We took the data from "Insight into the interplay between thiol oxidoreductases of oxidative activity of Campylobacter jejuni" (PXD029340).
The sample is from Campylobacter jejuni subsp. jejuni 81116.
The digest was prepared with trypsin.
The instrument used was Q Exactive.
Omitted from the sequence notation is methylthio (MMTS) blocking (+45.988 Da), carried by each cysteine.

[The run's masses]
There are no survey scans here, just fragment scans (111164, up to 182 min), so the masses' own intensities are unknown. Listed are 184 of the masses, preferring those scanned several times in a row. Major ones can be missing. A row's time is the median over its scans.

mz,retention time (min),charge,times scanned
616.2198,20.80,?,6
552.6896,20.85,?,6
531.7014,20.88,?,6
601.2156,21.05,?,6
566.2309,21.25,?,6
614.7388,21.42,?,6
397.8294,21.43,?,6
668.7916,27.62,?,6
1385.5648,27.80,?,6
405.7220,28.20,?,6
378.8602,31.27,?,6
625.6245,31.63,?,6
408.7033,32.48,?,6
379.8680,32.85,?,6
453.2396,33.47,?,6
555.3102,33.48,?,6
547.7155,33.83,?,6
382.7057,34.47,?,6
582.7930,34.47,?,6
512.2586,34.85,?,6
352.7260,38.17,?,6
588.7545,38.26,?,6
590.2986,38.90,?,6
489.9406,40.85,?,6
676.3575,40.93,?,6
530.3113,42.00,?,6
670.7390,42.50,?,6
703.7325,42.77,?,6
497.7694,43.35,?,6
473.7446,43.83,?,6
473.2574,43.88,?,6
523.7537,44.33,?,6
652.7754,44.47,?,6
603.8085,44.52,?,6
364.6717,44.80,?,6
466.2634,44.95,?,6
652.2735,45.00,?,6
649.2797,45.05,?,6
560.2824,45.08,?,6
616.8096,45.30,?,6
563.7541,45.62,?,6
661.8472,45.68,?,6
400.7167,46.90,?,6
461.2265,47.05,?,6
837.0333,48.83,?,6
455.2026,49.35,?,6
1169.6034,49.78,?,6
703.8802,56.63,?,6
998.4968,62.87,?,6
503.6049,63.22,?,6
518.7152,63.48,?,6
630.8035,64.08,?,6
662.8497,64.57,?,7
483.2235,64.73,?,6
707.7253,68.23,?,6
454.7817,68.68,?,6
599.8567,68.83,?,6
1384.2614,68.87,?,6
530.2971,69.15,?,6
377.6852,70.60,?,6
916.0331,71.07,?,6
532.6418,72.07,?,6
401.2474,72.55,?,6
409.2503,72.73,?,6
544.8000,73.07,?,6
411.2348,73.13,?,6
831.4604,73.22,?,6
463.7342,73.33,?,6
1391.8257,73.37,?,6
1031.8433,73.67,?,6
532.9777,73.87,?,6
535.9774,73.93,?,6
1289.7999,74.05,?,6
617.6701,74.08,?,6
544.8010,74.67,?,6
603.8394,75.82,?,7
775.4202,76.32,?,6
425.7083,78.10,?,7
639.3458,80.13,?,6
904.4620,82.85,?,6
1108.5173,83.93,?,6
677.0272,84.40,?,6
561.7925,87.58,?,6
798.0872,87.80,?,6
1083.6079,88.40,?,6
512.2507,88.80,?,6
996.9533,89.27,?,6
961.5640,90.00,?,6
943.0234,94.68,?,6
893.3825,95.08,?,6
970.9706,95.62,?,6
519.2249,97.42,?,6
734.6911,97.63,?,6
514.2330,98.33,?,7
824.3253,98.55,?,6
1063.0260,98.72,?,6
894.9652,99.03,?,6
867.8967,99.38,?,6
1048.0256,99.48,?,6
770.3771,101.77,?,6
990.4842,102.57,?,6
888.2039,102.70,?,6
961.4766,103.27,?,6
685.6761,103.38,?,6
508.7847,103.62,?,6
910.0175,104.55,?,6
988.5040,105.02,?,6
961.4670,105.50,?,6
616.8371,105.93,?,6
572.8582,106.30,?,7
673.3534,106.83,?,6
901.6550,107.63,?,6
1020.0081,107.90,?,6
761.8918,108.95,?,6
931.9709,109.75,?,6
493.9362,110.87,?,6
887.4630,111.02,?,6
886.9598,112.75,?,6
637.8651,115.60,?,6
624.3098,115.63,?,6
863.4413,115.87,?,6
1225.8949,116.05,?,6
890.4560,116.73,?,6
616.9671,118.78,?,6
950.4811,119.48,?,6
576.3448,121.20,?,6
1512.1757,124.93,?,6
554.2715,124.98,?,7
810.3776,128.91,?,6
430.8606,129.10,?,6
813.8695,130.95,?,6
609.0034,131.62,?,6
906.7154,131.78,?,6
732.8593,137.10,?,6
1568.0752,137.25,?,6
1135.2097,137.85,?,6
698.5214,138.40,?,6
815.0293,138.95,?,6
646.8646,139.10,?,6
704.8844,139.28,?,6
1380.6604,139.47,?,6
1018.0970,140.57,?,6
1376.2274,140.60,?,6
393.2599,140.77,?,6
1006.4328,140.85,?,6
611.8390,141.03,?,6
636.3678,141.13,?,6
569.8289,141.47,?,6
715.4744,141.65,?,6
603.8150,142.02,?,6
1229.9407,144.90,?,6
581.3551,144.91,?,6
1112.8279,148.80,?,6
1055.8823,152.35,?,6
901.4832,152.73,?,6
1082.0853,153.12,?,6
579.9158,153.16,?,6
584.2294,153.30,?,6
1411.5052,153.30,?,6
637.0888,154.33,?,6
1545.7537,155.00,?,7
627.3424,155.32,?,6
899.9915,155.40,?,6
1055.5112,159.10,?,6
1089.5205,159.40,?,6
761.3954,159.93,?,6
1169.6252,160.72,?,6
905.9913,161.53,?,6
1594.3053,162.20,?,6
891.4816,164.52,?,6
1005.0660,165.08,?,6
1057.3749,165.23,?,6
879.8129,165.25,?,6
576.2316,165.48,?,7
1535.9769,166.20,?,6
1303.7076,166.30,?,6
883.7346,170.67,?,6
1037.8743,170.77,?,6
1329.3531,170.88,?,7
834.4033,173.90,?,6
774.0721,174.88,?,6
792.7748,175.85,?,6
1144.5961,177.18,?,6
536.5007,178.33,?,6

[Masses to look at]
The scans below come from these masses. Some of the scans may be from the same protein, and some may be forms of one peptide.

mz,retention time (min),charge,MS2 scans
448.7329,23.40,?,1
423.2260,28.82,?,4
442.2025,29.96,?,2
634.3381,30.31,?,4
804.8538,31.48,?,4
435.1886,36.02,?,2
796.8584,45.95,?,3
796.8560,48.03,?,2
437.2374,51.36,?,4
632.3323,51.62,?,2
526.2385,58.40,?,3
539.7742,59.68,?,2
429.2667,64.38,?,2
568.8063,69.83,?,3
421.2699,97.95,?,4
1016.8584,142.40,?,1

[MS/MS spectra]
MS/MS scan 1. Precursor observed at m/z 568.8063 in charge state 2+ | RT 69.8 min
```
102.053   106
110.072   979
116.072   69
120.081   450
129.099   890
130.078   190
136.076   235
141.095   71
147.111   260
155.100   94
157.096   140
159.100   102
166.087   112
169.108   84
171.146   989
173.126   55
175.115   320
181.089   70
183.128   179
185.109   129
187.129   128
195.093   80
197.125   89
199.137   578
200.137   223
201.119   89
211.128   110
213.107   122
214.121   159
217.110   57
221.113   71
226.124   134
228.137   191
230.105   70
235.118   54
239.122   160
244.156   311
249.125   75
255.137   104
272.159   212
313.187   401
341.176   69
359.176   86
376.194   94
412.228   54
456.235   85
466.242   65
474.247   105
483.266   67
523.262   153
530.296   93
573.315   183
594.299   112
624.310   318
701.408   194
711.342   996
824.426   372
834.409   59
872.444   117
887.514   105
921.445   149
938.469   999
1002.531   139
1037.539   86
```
Top candidate: VVNLSTFSNR (99%)
From: Periplasmic nitrate reductase (napA, A8FLJ3)
Ions assigned: [(938.469, "y8"), (711.342, "y6"), (120.081, "imm F"), (313.187, "b3"), (824.426, "y7"), (624.310, "y5"), (523.262, "y4"), (921.445, "y8-NH3"), (376.194, "y3"), (1037.539, "y9")]

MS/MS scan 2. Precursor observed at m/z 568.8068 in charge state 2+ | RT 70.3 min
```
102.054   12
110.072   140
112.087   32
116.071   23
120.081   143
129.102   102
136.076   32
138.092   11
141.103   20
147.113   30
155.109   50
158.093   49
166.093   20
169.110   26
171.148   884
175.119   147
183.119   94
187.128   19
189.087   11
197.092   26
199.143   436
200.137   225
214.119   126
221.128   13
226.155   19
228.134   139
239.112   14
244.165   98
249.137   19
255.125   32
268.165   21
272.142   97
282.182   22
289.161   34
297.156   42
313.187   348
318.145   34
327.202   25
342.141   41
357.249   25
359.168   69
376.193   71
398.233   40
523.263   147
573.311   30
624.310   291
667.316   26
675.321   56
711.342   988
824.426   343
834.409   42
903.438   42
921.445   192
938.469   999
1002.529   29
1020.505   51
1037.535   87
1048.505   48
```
The same precursor as scan 1. The peaks in common include scan 1's b3, y3, y4, y5, y6, y7, y8 and y9.
Top candidate: VVNLSTFSNR (99%)
From: Periplasmic nitrate reductase (napA, A8FLJ3)
Ions assigned: [(938.469, "y8"), (711.342, "y6"), (171.148, "a2"), (199.143, "b2"), (313.187, "b3"), (824.426, "y7"), (624.310, "y5"), (921.445, "y8-NH3"), (523.263, "y4"), (175.119, "y1"), (120.081, "imm F"), (228.134, "int(NL)"), (214.119, "int(VN)"), (1037.535, "y9"), (376.193, "y3"), (359.168, "y3-NH3"), (1020.505, "y9-NH3"), (158.093, "y1-NH3"), (289.161, "y2"), (112.087, "imm R-NH3"), (327.202, "int(VNL)"), (189.087, "int(ST)")]

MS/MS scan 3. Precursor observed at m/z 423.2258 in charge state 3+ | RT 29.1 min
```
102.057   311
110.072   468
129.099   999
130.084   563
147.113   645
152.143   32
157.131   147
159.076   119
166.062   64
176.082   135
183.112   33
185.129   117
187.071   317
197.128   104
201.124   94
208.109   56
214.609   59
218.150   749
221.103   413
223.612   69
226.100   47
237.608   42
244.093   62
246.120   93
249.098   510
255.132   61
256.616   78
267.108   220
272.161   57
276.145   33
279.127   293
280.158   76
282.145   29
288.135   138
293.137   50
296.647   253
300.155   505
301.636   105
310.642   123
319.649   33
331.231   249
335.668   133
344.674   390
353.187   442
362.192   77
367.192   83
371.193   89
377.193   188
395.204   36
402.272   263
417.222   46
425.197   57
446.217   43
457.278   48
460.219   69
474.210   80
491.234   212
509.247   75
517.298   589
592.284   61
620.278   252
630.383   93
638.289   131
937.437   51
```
Top candidate: EHKNEIDALAK (99%)
From: Major cell-binding factor (peb1A, Q0P9X8)
Ions assigned: [(218.150, "y2"), (147.113, "y1"), (517.298, "y5"), (130.084, "y1-NH3"), (249.098, "b2-H2O"), (300.155, "int(IDA)"), (110.072, "imm H"), (187.071, "int(DA)"), (402.272, "y4"), (620.278, "b5-H2O"), (331.231, "y3"), (267.108, "b2"), (491.234, "b4-H2O"), (377.193, "b3-H2O"), (638.289, "b5"), (310.642, "b5-H2O++"), (159.076, "int(DA-CO)"), (185.129, "int(AL)"), (201.124, "y2-NH3"), (246.120, "b4-H2O++"), (630.383, "y6"), (371.193, "int(DALA)"), (509.247, "b4"), (460.219, "b8-H2O++"), (244.093, "int(NE)"), (937.437, "b8"), (417.222, "precursor-H2O+++"), (395.204, "b3"), (319.649, "b5++")]

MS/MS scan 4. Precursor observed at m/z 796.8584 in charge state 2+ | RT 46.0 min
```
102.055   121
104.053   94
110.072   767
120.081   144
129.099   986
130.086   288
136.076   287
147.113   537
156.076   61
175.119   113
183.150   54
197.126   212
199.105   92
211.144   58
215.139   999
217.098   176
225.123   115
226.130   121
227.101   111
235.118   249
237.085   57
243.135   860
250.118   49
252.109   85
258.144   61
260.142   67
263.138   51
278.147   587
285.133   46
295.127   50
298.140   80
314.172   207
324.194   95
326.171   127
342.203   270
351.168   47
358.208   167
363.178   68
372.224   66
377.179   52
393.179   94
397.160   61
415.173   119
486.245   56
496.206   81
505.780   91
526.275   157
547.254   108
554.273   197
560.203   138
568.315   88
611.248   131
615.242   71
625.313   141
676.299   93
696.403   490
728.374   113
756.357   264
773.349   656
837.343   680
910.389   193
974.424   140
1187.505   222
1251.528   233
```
Top candidate: EIVYNHPEAM(ox)DMK (99%)
From: Periplasmic nitrate reductase (napA, A8FLJ3)
Ions assigned: [(215.139, "a2"), (243.135, "b2"), (110.072, "imm H"), (837.343, "y7"), (773.349, "y7-CH4SO"), (147.113, "y1"), (130.086, "y1-NH3"), (136.076, "imm Y"), (342.203, "b3"), (756.357, "b6"), (235.118, "int(HP)"), (1251.528, "y10"), (974.424, "y8"), (560.203, "int(PEAM(ox)D)"), (611.248, "y5"), (102.055, "a1"), (415.173, "int(YNH)"), (225.123, "b2-H2O"), (728.374, "a6"), (227.101, "int(PE)"), (547.254, "y5-CH4SO"), (324.194, "b3-H2O"), (393.179, "y3"), (104.053, "imm M"), (676.299, "y6-CH4SO"), (252.109, "int(NH)"), (298.140, "int(PEA)"), (260.142, "y2-H2O"), (377.179, "int(VYN)"), (263.138, "int(VY)")]

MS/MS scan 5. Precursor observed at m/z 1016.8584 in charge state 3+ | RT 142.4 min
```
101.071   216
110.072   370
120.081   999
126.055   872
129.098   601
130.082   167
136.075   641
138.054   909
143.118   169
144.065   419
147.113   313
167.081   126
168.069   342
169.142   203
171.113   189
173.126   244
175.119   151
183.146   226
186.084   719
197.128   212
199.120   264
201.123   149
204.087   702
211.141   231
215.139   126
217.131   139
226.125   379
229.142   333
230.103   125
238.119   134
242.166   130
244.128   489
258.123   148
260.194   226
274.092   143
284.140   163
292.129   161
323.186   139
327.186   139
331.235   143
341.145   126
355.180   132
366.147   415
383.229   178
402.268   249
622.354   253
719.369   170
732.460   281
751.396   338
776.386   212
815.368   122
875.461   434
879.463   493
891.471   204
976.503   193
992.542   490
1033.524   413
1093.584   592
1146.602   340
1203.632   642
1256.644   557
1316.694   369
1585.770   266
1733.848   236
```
Top candidate: KAYNELGVTGIGIFGSGQYTIQEGYAALK (99%)
From: Periplasmic nitrate reductase (napA, A8FLJ3)
Ions assigned: [(120.081, "imm F"), (1203.632, "b12"), (136.075, "imm Y"), (1093.584, "y10"), (1256.644, "y11"), (879.463, "y8"), (992.542, "y9"), (875.461, "b8"), (1033.524, "b10"), (1146.602, "b11"), (751.396, "y7"), (147.113, "y1"), (1585.770, "y15"), (622.354, "y6"), (402.268, "y4"), (260.194, "y2"), (101.071, "imm Q"), (776.386, "b7"), (976.503, "b9"), (719.369, "b6"), (292.129, "int(FGS)"), (331.235, "y3")]

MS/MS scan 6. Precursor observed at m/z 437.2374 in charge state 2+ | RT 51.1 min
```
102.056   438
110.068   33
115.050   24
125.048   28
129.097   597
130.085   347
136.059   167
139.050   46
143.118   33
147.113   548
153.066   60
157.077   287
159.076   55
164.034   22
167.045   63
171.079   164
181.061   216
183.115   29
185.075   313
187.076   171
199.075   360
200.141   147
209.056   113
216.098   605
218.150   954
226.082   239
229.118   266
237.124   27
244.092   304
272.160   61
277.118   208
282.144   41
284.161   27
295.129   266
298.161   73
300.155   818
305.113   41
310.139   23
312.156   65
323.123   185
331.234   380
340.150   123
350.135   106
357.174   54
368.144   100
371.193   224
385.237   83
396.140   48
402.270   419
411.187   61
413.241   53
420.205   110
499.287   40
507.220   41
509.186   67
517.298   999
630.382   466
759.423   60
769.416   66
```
Against scan 3, this peptide measures about 394.20 Da lighter. Shared peaks include scan 3's y1, y2, y3, y4, y5 and y6. Shifted by that mass: scan 3's b5 to 244.092 (b2 here).
Top candidate: NEIDALAK (99%)
From: Major cell-binding factor (peb1A, Q0P9X8)
Ions assigned: [(517.298, "y5"), (218.150, "y2"), (300.155, "int(IDA)"), (216.098, "a2"), (147.113, "y1"), (630.382, "y6"), (102.056, "imm E"), (402.270, "y4"), (331.234, "y3"), (130.085, "y1-NH3"), (244.092, "b2"), (229.118, "int(ID)"), (226.082, "b2-H2O"), (371.193, "int(DALA)"), (200.141, "y2-H2O"), (340.150, "b3-NH3"), (759.423, "y7"), (357.174, "b3"), (413.241, "int(IDAL)"), (499.287, "y5-H2O")]

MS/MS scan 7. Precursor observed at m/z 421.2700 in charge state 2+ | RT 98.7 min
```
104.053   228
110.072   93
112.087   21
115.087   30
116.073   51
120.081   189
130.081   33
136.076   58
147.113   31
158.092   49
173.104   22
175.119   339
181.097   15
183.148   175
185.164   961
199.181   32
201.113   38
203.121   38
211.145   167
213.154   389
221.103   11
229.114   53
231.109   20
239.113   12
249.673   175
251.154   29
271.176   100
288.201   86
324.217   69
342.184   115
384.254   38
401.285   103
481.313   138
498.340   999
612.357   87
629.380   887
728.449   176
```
Top candidate: LVMPLLR (99%)
From: Periplasmic nitrate reductase (napA, A8FLJ3)
Ions assigned: [(498.340, "y4"), (185.164, "a2"), (629.380, "y5"), (175.119, "y1"), (104.053, "imm M"), (728.449, "y6"), (183.148, "int(PL-CO)"), (249.673, "y4++"), (211.145, "int(PL)"), (481.313, "y4-NH3"), (342.184, "int(MPL)"), (401.285, "y3"), (271.176, "y2-NH3"), (612.357, "y5-NH3"), (288.201, "y2"), (158.092, "y1-NH3"), (112.087, "imm R-NH3")]

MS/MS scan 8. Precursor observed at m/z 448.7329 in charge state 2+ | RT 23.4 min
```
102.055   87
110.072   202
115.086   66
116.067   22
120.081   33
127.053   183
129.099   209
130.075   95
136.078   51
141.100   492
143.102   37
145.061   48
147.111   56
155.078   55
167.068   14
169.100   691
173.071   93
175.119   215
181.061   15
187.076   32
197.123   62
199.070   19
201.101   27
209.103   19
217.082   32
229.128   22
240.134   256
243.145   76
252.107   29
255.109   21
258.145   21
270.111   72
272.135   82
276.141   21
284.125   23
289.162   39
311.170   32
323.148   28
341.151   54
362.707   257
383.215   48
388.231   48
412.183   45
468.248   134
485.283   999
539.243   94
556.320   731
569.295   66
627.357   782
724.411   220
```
Top candidate: GDPAAPVNR (99%)
From: Periplasmic nitrate reductase (napA, A8FLJ3)
Ions assigned: [(485.283, "y4"), (627.357, "y6"), (556.320, "y5"), (362.707, "y7++"), (240.134, "int(PAA)"), (724.411, "y7"), (175.119, "y1"), (272.135, "y2-NH3"), (243.145, "y4++"), (270.111, "b3"), (145.061, "a2"), (388.231, "y3"), (412.183, "b5"), (289.162, "y2"), (311.170, "int(PVN)"), (284.125, "int(DPA)")]

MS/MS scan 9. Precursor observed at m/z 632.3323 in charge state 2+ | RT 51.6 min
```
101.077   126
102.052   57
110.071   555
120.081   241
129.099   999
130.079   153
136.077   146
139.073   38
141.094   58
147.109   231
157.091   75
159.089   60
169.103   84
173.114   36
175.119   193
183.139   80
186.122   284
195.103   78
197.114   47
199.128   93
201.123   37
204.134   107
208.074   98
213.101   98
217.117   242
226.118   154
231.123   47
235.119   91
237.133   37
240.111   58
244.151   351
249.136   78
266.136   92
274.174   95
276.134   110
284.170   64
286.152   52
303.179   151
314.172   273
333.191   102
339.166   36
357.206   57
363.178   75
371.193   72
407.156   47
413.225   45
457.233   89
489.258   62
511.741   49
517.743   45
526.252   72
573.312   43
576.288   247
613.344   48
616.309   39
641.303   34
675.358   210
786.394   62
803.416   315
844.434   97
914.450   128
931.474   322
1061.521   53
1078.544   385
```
Top candidate: GKFQQVSWQR (99%)
From: Periplasmic nitrate reductase (napA, A8FLJ3)
Ions assigned: [(1078.544, "y8"), (931.474, "y7"), (803.416, "y6"), (186.122, "b2"), (576.288, "y4"), (120.081, "imm F"), (675.358, "y5"), (175.119, "y1"), (303.179, "y2"), (914.450, "y7-NH3"), (333.191, "b3"), (457.233, "y7-H2O++"), (786.394, "y6-NH3"), (489.258, "y3"), (1061.521, "y8-NH3"), (286.152, "y2-NH3")]

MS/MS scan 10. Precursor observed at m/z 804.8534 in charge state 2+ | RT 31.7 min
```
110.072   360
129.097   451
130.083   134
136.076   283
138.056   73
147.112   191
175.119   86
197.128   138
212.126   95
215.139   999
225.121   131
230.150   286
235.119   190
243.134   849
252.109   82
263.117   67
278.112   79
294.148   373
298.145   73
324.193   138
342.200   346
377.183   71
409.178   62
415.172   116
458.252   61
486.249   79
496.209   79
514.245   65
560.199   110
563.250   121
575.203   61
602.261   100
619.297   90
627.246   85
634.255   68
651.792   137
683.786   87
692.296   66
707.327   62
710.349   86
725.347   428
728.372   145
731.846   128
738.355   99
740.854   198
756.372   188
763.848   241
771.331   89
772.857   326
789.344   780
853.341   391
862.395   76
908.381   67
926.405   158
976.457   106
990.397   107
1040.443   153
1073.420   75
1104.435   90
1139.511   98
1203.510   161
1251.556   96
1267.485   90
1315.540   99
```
Compared with scan 4, this peptide measures about 15.99 Da heavier. The peaks in common include scan 4's b2, b3, b6 and y1. Moved by the same mass: scan 4's y3 to 409.178, y5 to 627.246, y7 to 853.341, y8 to 990.397.
Top candidate: EIVYNHPEAM(ox)DM(ox)K (99%)
From: Periplasmic nitrate reductase (napA, A8FLJ3)
Ions assigned: [(215.139, "a2"), (243.134, "b2"), (789.344, "y7-CH4SO"), (853.341, "y7"), (294.148, "y2"), (110.072, "imm H"), (342.200, "b3"), (772.857, "precursor-CH4SO++"), (230.150, "y2-CH4SO"), (136.076, "imm Y"), (147.112, "y1"), (235.119, "int(HP)"), (756.372, "b6"), (1203.510, "y10-CH4SO"), (926.405, "y8-CH4SO"), (1040.443, "y9-CH4SO"), (728.372, "a6"), (324.193, "b3-H2O"), (651.792, "y11-CH4SO++"), (225.121, "b2-H2O"), (563.250, "y5-CH4SO"), (415.172, "int(YNH)"), (560.199, "int(PEAM(ox)D)"), (990.397, "y8"), (738.355, "b6-H2O"), (1315.540, "b11"), (1251.556, "b11-CH4SO"), (619.297, "b5"), (1267.485, "y10"), (1104.435, "y9"), (683.786, "y11++"), (627.246, "y5"), (252.109, "int(NH)"), (278.112, "int(YN)"), (377.183, "int(VYN)"), (634.255, "y10++"), (409.178, "y3")]

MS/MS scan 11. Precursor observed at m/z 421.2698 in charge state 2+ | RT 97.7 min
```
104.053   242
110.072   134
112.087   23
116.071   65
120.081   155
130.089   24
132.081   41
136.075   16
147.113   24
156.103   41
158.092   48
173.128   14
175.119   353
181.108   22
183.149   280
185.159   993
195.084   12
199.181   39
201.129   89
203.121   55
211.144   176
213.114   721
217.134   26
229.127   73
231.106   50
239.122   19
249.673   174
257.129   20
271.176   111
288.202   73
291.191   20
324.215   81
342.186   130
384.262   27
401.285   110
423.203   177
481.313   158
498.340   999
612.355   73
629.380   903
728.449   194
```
Same precursor as scan 7. Recurring here: that scan's y1, y2, y3, y4, y4++, y5 and y6.
Top candidate: LVMPLLR (99%)
From: Periplasmic nitrate reductase (napA, A8FLJ3)
Ions assigned: [(498.340, "y4"), (629.380, "y5"), (175.119, "y1"), (183.149, "int(PL-CO)"), (104.053, "imm M"), (728.449, "y6"), (211.144, "int(PL)"), (249.673, "y4++"), (481.313, "y4-NH3"), (342.186, "int(MPL)"), (271.176, "y2-NH3"), (401.285, "y3"), (612.355, "y5-NH3"), (288.202, "y2"), (158.092, "y1-NH3"), (384.262, "y3-NH3"), (112.087, "imm R-NH3")]

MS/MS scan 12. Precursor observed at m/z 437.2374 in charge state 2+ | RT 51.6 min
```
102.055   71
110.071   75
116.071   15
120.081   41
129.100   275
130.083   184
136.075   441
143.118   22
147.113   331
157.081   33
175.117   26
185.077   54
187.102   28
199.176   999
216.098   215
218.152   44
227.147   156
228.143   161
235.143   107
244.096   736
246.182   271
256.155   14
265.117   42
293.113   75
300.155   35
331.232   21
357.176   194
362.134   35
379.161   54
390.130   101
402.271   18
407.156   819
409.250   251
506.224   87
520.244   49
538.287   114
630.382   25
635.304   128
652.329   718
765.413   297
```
The same precursor as scan 6. The peaks in common include scan 6's b2, b3, y1, y2, y3, y4 and y6.
Top candidate: NEIDALAK (99%)
From: Major cell-binding factor (peb1A, Q0P9X8)
Ions assigned: [(244.096, "b2"), (147.113, "y1"), (216.098, "a2"), (357.176, "b3"), (102.055, "imm E"), (218.152, "y2"), (300.155, "int(IDA)"), (630.382, "y6"), (331.232, "y3"), (402.271, "y4")]

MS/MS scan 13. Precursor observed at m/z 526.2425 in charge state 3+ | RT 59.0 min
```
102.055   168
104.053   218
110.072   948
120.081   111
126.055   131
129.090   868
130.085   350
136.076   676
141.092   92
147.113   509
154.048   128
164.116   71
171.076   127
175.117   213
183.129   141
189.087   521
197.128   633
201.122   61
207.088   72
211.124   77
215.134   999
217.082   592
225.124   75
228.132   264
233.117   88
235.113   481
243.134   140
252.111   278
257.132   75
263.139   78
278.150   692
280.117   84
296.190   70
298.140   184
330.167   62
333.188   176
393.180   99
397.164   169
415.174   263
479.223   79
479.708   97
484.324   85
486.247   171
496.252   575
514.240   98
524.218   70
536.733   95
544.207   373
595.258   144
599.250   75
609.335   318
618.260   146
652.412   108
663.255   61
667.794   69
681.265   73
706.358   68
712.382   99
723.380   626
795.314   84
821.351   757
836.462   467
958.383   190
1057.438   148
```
Compared with scan 4, this peptide measures about 16.00 Da lighter. The peaks in common include scan 4's b2, y1 and y3. Shifted by that mass: that scan's y5 to 595.258, y7 to 821.351.
Top candidate: EIVYNHPEAMDMK (99%)
From: Periplasmic nitrate reductase (napA, A8FLJ3)
Ions assigned: [(110.072, "imm H"), (821.351, "y7"), (278.150, "y2"), (136.076, "imm Y"), (147.113, "y1"), (544.207, "int(PEAMD)"), (130.085, "y1-NH3"), (415.174, "int(YNH)"), (104.053, "imm M"), (298.140, "int(PEA)"), (102.055, "a1"), (618.260, "y10++"), (595.258, "y5"), (243.134, "b2"), (393.180, "y3"), (514.240, "int(VYNH)"), (479.708, "y8++"), (536.733, "y9++"), (225.124, "b2-H2O"), (524.218, "y4"), (667.794, "y11++")]

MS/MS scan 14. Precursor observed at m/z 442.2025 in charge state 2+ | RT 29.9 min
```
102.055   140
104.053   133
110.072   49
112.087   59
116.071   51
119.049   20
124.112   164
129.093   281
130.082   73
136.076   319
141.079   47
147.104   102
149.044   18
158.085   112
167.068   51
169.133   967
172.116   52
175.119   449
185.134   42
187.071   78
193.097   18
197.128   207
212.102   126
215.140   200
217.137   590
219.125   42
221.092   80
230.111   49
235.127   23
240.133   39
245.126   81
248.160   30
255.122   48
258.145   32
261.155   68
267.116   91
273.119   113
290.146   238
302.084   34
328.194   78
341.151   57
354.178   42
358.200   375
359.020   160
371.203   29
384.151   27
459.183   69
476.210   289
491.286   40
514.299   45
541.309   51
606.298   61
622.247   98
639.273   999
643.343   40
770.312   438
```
Top candidate: IMYGEDR (90%)
From: Periplasmic nitrate reductase (napA, A8FLJ3)
Ions assigned: [(639.273, "y5"), (217.137, "a2"), (175.119, "y1"), (770.312, "y6"), (136.076, "imm Y"), (476.210, "y4"), (290.146, "y2"), (102.055, "imm E"), (104.053, "imm M"), (273.119, "y2-NH3"), (622.247, "y5-NH3"), (221.092, "int(YG)"), (187.071, "int(GE)"), (459.183, "y4-NH3"), (112.087, "imm R-NH3"), (193.097, "int(YG-CO)")]

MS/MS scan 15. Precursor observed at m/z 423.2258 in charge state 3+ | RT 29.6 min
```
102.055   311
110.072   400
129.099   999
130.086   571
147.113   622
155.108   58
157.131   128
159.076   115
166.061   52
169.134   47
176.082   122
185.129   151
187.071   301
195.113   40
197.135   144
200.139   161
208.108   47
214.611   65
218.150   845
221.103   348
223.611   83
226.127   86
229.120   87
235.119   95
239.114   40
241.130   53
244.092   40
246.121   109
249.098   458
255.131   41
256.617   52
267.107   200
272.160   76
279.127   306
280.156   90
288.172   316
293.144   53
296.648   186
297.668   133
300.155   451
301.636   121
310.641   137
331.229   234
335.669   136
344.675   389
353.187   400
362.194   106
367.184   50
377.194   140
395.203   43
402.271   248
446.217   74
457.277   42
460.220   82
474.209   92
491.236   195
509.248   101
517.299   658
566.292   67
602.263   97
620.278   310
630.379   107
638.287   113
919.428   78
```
The same precursor as scan 3. The peaks in common include that scan's b4, b5, y1, y2, y3, y4, y5 and y6.
Top candidate: EHKNEIDALAK (99%)
From: Major cell-binding factor (peb1A, Q0P9X8)
Ions assigned: [(218.150, "y2"), (517.299, "y5"), (147.113, "y1"), (130.086, "y1-NH3"), (249.098, "b2-H2O"), (300.155, "int(IDA)"), (110.072, "imm H"), (102.055, "a1"), (620.278, "b5-H2O"), (187.071, "int(DA)"), (402.271, "y4"), (331.229, "y3"), (267.107, "b2"), (491.236, "b4-H2O"), (200.139, "y2-H2O"), (185.129, "int(AL)"), (377.194, "b3-H2O"), (310.641, "b5-H2O++"), (159.076, "int(DA-CO)"), (638.287, "b5"), (246.121, "b4-H2O++"), (630.379, "y6"), (509.248, "b4"), (229.120, "int(ID)"), (460.220, "b8-H2O++"), (919.428, "b8-H2O"), (367.184, "b6-H2O++"), (395.203, "b3"), (255.131, "b4++"), (244.092, "int(NE)"), (239.114, "a2")]

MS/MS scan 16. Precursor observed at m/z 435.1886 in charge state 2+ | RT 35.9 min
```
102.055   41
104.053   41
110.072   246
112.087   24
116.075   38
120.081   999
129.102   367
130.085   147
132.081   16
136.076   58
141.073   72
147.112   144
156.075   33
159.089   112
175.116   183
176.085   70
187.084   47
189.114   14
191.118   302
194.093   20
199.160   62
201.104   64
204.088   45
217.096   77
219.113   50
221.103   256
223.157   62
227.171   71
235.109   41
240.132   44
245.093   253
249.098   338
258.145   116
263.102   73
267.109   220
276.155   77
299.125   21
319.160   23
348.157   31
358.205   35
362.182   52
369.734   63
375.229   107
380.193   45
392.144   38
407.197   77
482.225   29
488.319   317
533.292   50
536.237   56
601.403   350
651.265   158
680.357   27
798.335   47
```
Top candidate: AFDEMEK (99%)
From: Periplasmic nitrate reductase (napA, A8FLJ3)
Ions assigned: [(120.081, "imm F"), (129.102, "y1-H2O"), (191.118, "a2"), (651.265, "y5"), (130.085, "y1-NH3"), (147.112, "y1"), (258.145, "y2-H2O"), (407.197, "y3"), (276.155, "y2"), (201.104, "b2-H2O"), (536.237, "y4"), (219.113, "b2"), (798.335, "y6"), (102.055, "imm E"), (104.053, "imm M"), (392.144, "int(FDE)")]

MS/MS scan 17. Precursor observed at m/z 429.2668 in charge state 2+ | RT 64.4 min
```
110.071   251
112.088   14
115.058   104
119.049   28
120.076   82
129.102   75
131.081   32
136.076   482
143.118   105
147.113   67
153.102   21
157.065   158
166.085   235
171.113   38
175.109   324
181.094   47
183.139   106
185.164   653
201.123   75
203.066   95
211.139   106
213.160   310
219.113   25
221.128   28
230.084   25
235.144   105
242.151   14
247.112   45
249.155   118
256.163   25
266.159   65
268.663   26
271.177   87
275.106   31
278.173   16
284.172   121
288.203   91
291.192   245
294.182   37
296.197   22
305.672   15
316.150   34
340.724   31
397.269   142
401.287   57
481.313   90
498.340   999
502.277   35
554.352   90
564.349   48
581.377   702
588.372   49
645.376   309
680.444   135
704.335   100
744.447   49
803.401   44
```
Against scan 7, the neutral mass is about 15.99 Da heavier. Shared peaks include that scan's y2, y3 and y4. Moved by the same mass: scan 7's y5 to 645.376, y6 to 744.447.
Top candidate: LVM(ox)PLLR (99%)
From: Periplasmic nitrate reductase (napA, A8FLJ3)
Ions assigned: [(498.340, "y4"), (581.377, "y5-CH4SO"), (185.164, "a2"), (213.160, "b2"), (645.376, "y5"), (397.269, "precursor-CH4SO++"), (680.444, "y6-CH4SO"), (288.203, "y2"), (481.313, "y4-NH3"), (271.177, "y2-NH3"), (401.287, "y3"), (744.447, "y6"), (296.197, "b3-CH4SO"), (112.088, "imm R-NH3")]
Looks chimeric with: SDLYVSDAFHK (3+, m/z 427.88): y1 147.113, b2 203.066, y2 284.172, b3 316.150, y4 502.277, y6 704.335, y7 803.401

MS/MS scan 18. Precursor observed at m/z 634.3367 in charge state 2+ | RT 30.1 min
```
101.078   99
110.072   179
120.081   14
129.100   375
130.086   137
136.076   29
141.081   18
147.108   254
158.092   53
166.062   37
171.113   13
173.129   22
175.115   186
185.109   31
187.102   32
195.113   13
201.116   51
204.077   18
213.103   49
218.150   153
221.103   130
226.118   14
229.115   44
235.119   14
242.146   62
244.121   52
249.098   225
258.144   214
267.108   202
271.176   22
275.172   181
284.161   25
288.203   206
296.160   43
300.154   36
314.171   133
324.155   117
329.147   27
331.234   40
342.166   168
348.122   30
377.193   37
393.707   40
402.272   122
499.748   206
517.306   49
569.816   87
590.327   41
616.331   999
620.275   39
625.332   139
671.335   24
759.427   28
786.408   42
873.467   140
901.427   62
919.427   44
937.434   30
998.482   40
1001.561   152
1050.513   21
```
Same neutral mass as scan 3, at another charge. The peaks in common include scan 3's b2, b8, y2, y3, y4 and y5.
Top candidate: EHKNEIDALAK (99%)
From: Major cell-binding factor (peb1A, Q0P9X8)
Ions assigned: [(249.098, "b2-H2O"), (267.108, "b2"), (110.072, "imm H"), (218.150, "y2"), (1001.561, "y9"), (873.467, "y8"), (625.332, "precursor-H2O++"), (130.086, "y1-NH3"), (402.272, "y4"), (569.816, "y10++"), (517.306, "y5"), (919.427, "b8-H2O"), (331.234, "y3"), (620.275, "b5-H2O"), (377.193, "b3-H2O"), (300.154, "int(IDA)"), (937.434, "b8"), (759.427, "y7"), (1050.513, "b9")]

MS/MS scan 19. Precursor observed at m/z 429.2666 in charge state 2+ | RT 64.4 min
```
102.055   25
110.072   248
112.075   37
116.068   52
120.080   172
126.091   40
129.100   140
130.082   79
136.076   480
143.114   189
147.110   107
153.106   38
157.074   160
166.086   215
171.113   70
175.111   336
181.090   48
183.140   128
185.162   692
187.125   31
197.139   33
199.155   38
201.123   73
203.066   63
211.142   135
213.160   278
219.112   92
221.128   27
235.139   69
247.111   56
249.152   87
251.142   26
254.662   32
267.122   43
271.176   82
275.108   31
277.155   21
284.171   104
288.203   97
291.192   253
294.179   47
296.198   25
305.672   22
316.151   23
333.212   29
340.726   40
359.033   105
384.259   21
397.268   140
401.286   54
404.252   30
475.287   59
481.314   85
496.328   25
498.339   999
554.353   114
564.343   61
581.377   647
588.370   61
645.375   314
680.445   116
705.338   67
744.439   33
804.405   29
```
Same precursor as scan 17 and at about the same time. Shared peaks include scan 17's b2, y2, y3, y4, y5 and y6.
Top candidate: LVM(ox)PLLR (99%)
From: Periplasmic nitrate reductase (napA, A8FLJ3)
Ions assigned: [(498.339, "y4"), (185.162, "a2"), (581.377, "y5-CH4SO"), (645.375, "y5"), (213.160, "b2"), (397.268, "precursor-CH4SO++"), (680.445, "y6-CH4SO"), (288.203, "y2"), (481.314, "y4-NH3"), (271.176, "y2-NH3"), (401.286, "y3"), (744.439, "y6"), (296.198, "b3-CH4SO"), (384.259, "y3-NH3")]

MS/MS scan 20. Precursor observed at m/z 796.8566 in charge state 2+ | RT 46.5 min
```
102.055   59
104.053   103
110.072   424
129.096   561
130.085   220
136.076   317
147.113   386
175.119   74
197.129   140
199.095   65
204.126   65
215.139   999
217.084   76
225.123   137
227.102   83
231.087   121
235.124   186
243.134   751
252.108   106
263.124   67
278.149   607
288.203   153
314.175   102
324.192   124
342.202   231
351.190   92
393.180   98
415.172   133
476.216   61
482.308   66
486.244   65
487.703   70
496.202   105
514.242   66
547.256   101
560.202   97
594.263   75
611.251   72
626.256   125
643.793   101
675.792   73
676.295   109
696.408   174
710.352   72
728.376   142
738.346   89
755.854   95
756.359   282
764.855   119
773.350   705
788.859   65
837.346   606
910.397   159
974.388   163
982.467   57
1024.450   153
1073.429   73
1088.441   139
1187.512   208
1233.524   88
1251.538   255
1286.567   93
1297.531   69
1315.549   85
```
The same precursor as scan 4. Recurring here: that scan's b2, b3, b6, y1, y3, y5 and y7.
Top candidate: EIVYNHPEAM(ox)DMK (99%)
From: Periplasmic nitrate reductase (napA, A8FLJ3)
Ions assigned: [(215.139, "a2"), (243.134, "b2"), (773.350, "y7-CH4SO"), (278.149, "y2"), (837.346, "y7"), (110.072, "imm H"), (147.113, "y1"), (136.076, "imm Y"), (756.359, "b6"), (342.202, "b3"), (130.085, "y1-NH3"), (1187.512, "y10-CH4SO"), (974.388, "y8"), (1024.450, "y9-CH4SO"), (1088.441, "y9"), (225.123, "b2-H2O"), (415.172, "int(YNH)"), (626.256, "y10++"), (324.192, "b3-H2O"), (764.855, "precursor-CH4SO++"), (676.295, "y6-CH4SO"), (252.108, "int(NH)"), (104.053, "imm M"), (643.793, "y11-CH4SO++"), (547.256, "y5-CH4SO"), (393.180, "y3"), (560.202, "int(PEAM(ox)D)"), (738.346, "b6-H2O"), (1233.524, "y10-H2O"), (1315.549, "b11"), (227.102, "int(PE)"), (594.263, "y10-CH4SO++"), (675.792, "y11++"), (611.251, "y5"), (487.703, "y8++"), (1297.531, "b11-H2O"), (514.242, "int(VYNH)"), (476.216, "y4-CH4SO"), (102.055, "a1"), (982.467, "b8")]

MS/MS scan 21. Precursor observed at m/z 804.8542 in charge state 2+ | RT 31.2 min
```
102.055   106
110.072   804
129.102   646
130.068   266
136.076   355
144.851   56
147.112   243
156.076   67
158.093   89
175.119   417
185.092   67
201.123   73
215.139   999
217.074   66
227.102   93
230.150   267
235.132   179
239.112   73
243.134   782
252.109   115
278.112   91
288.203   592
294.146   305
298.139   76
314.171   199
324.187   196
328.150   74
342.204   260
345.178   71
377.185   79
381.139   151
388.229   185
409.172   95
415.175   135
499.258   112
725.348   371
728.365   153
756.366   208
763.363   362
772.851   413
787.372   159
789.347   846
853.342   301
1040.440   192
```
The same precursor as scan 10. The peaks in common include scan 10's b2, b3, b6, y1, y2, y3 and y7.
Top candidate: EIVYNHPEAM(ox)DM(ox)K (99%)
From: Periplasmic nitrate reductase (napA, A8FLJ3)
Ions assigned: [(215.139, "a2"), (789.347, "y7-CH4SO"), (110.072, "imm H"), (243.134, "b2"), (129.102, "y1-H2O"), (772.851, "precursor-CH4SO++"), (136.076, "imm Y"), (294.146, "y2"), (853.342, "y7"), (230.150, "y2-CH4SO"), (342.204, "b3"), (147.112, "y1"), (756.366, "b6"), (324.187, "b3-H2O"), (1040.440, "y9-CH4SO"), (415.175, "int(YNH)"), (252.109, "int(NH)"), (102.055, "a1"), (409.172, "y3"), (227.102, "int(PE)"), (278.112, "int(YN)"), (298.139, "int(PEA)"), (345.178, "y3-CH4SO")]

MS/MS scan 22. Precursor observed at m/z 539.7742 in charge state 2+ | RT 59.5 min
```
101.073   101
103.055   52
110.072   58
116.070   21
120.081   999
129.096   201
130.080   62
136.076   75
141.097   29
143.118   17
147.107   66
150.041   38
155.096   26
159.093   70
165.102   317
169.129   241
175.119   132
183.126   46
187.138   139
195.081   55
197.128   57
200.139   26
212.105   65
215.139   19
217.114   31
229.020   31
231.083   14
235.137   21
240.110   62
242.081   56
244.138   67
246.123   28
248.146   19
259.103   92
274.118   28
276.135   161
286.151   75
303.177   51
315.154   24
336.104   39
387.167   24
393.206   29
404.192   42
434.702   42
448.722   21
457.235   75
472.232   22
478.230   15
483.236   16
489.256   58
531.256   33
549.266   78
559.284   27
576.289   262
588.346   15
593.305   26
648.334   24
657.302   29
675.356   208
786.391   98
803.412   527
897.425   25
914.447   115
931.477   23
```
Against scan 9, this peptide measures about 185.12 Da lighter. Shared peaks include scan 9's y1, y2, y3, y4, y5, y6 and y7.
Top candidate: FQQVSWQR (99%)
From: Periplasmic nitrate reductase (napA, A8FLJ3)
Ions assigned: [(120.081, "imm F"), (803.412, "y6"), (576.289, "y4"), (675.356, "y5"), (276.135, "b2"), (175.119, "y1"), (914.447, "y7-NH3"), (786.391, "y6-NH3"), (286.151, "y2-NH3"), (457.235, "y7-H2O++"), (159.093, "imm W"), (489.256, "y3"), (303.177, "y2"), (404.192, "b3"), (531.256, "precursor-NH3++"), (393.206, "y6-H2O++"), (274.118, "int(SW)"), (246.123, "int(SW-CO)"), (387.167, "b3-NH3"), (931.477, "y7"), (472.232, "y3-NH3")]

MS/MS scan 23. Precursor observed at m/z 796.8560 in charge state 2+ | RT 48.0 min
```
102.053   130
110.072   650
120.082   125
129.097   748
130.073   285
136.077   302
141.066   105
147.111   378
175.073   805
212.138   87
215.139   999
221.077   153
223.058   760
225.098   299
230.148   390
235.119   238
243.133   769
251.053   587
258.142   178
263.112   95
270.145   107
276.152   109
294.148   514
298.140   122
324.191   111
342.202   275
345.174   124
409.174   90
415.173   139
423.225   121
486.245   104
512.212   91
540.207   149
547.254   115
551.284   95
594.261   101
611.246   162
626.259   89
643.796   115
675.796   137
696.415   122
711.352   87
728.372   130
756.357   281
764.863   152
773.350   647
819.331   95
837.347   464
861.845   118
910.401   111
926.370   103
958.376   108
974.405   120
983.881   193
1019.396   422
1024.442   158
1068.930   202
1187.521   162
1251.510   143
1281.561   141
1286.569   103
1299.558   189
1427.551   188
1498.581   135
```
The same precursor as scan 20, but 2 min later. A modification may sit on another residue here, which would move the fragments between the two sites. Shared peaks include that scan's b3, b6, y1, y5, y7, y8, y10++ and y11++.
Top candidate: EIVYNHPEAMDM(ox)K (99%)
From: Periplasmic nitrate reductase (napA, A8FLJ3)
Ions assigned: [(215.139, "a2"), (243.133, "b2"), (110.072, "imm H"), (773.350, "y7-CH4SO"), (294.148, "y2"), (837.347, "y7"), (230.148, "y2-CH4SO"), (147.111, "y1"), (136.077, "imm Y"), (756.357, "b6"), (342.202, "b3"), (1299.558, "b11"), (611.246, "y5"), (1024.442, "y9-CH4SO"), (540.207, "y4"), (1251.510, "y10"), (1281.561, "b11-H2O"), (415.173, "int(YNH)"), (675.796, "y11++"), (728.372, "a6"), (102.053, "a1"), (345.174, "y3-CH4SO"), (298.140, "int(PEA)"), (974.405, "y8"), (643.796, "y11-CH4SO++"), (547.254, "y5-CH4SO"), (910.401, "y8-CH4SO"), (324.191, "b3-H2O"), (594.261, "y10-CH4SO++"), (819.331, "y7-H2O"), (409.174, "y3"), (626.259, "y10++")]

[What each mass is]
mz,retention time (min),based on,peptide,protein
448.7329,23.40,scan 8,GDPAAPVNR,napA
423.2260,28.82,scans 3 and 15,EHKNEIDALAK,peb1A
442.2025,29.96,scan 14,IMYGEDR,napA
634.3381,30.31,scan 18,EHKNEIDALAK,peb1A
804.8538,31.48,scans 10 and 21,EIVYNHPEAM(ox)DM(ox)K,napA
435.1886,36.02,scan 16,AFDEMEK,napA
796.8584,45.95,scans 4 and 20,EIVYNHPEAM(ox)DMK,napA
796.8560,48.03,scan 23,EIVYNHPEAMDM(ox)K,napA
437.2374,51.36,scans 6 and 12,NEIDALAK,peb1A
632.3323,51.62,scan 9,GKFQQVSWQR,napA
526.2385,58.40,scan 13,EIVYNHPEAMDMK,napA
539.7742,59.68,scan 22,FQQVSWQR,napA
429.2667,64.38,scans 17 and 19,LVM(ox)PLLR,napA
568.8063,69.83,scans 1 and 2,VVNLSTFSNR,napA
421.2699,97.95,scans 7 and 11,LVMPLLR,napA
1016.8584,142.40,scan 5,KAYNELGVTGIGIFGSGQYTIQEGYAALK,napA

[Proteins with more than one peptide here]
- Scans 1, 2, 4, 5, 7, 8, 9, 10, 11, 13, 14, 16, 17, 19, 20, 21, 22 and 23: 9 peptides of Periplasmic nitrate reductase (napA, A8FLJ3). These scans cover residues 65-73, 86-99, 110-126, 130-158, 237-246 and 272-284 of its 924 residues.
- Scans 3, 6, 12, 15 and 18: 2 peptides of Major cell-binding factor (peb1A, Q0P9X8). These scans cover residues 245-255 of its 259 residues.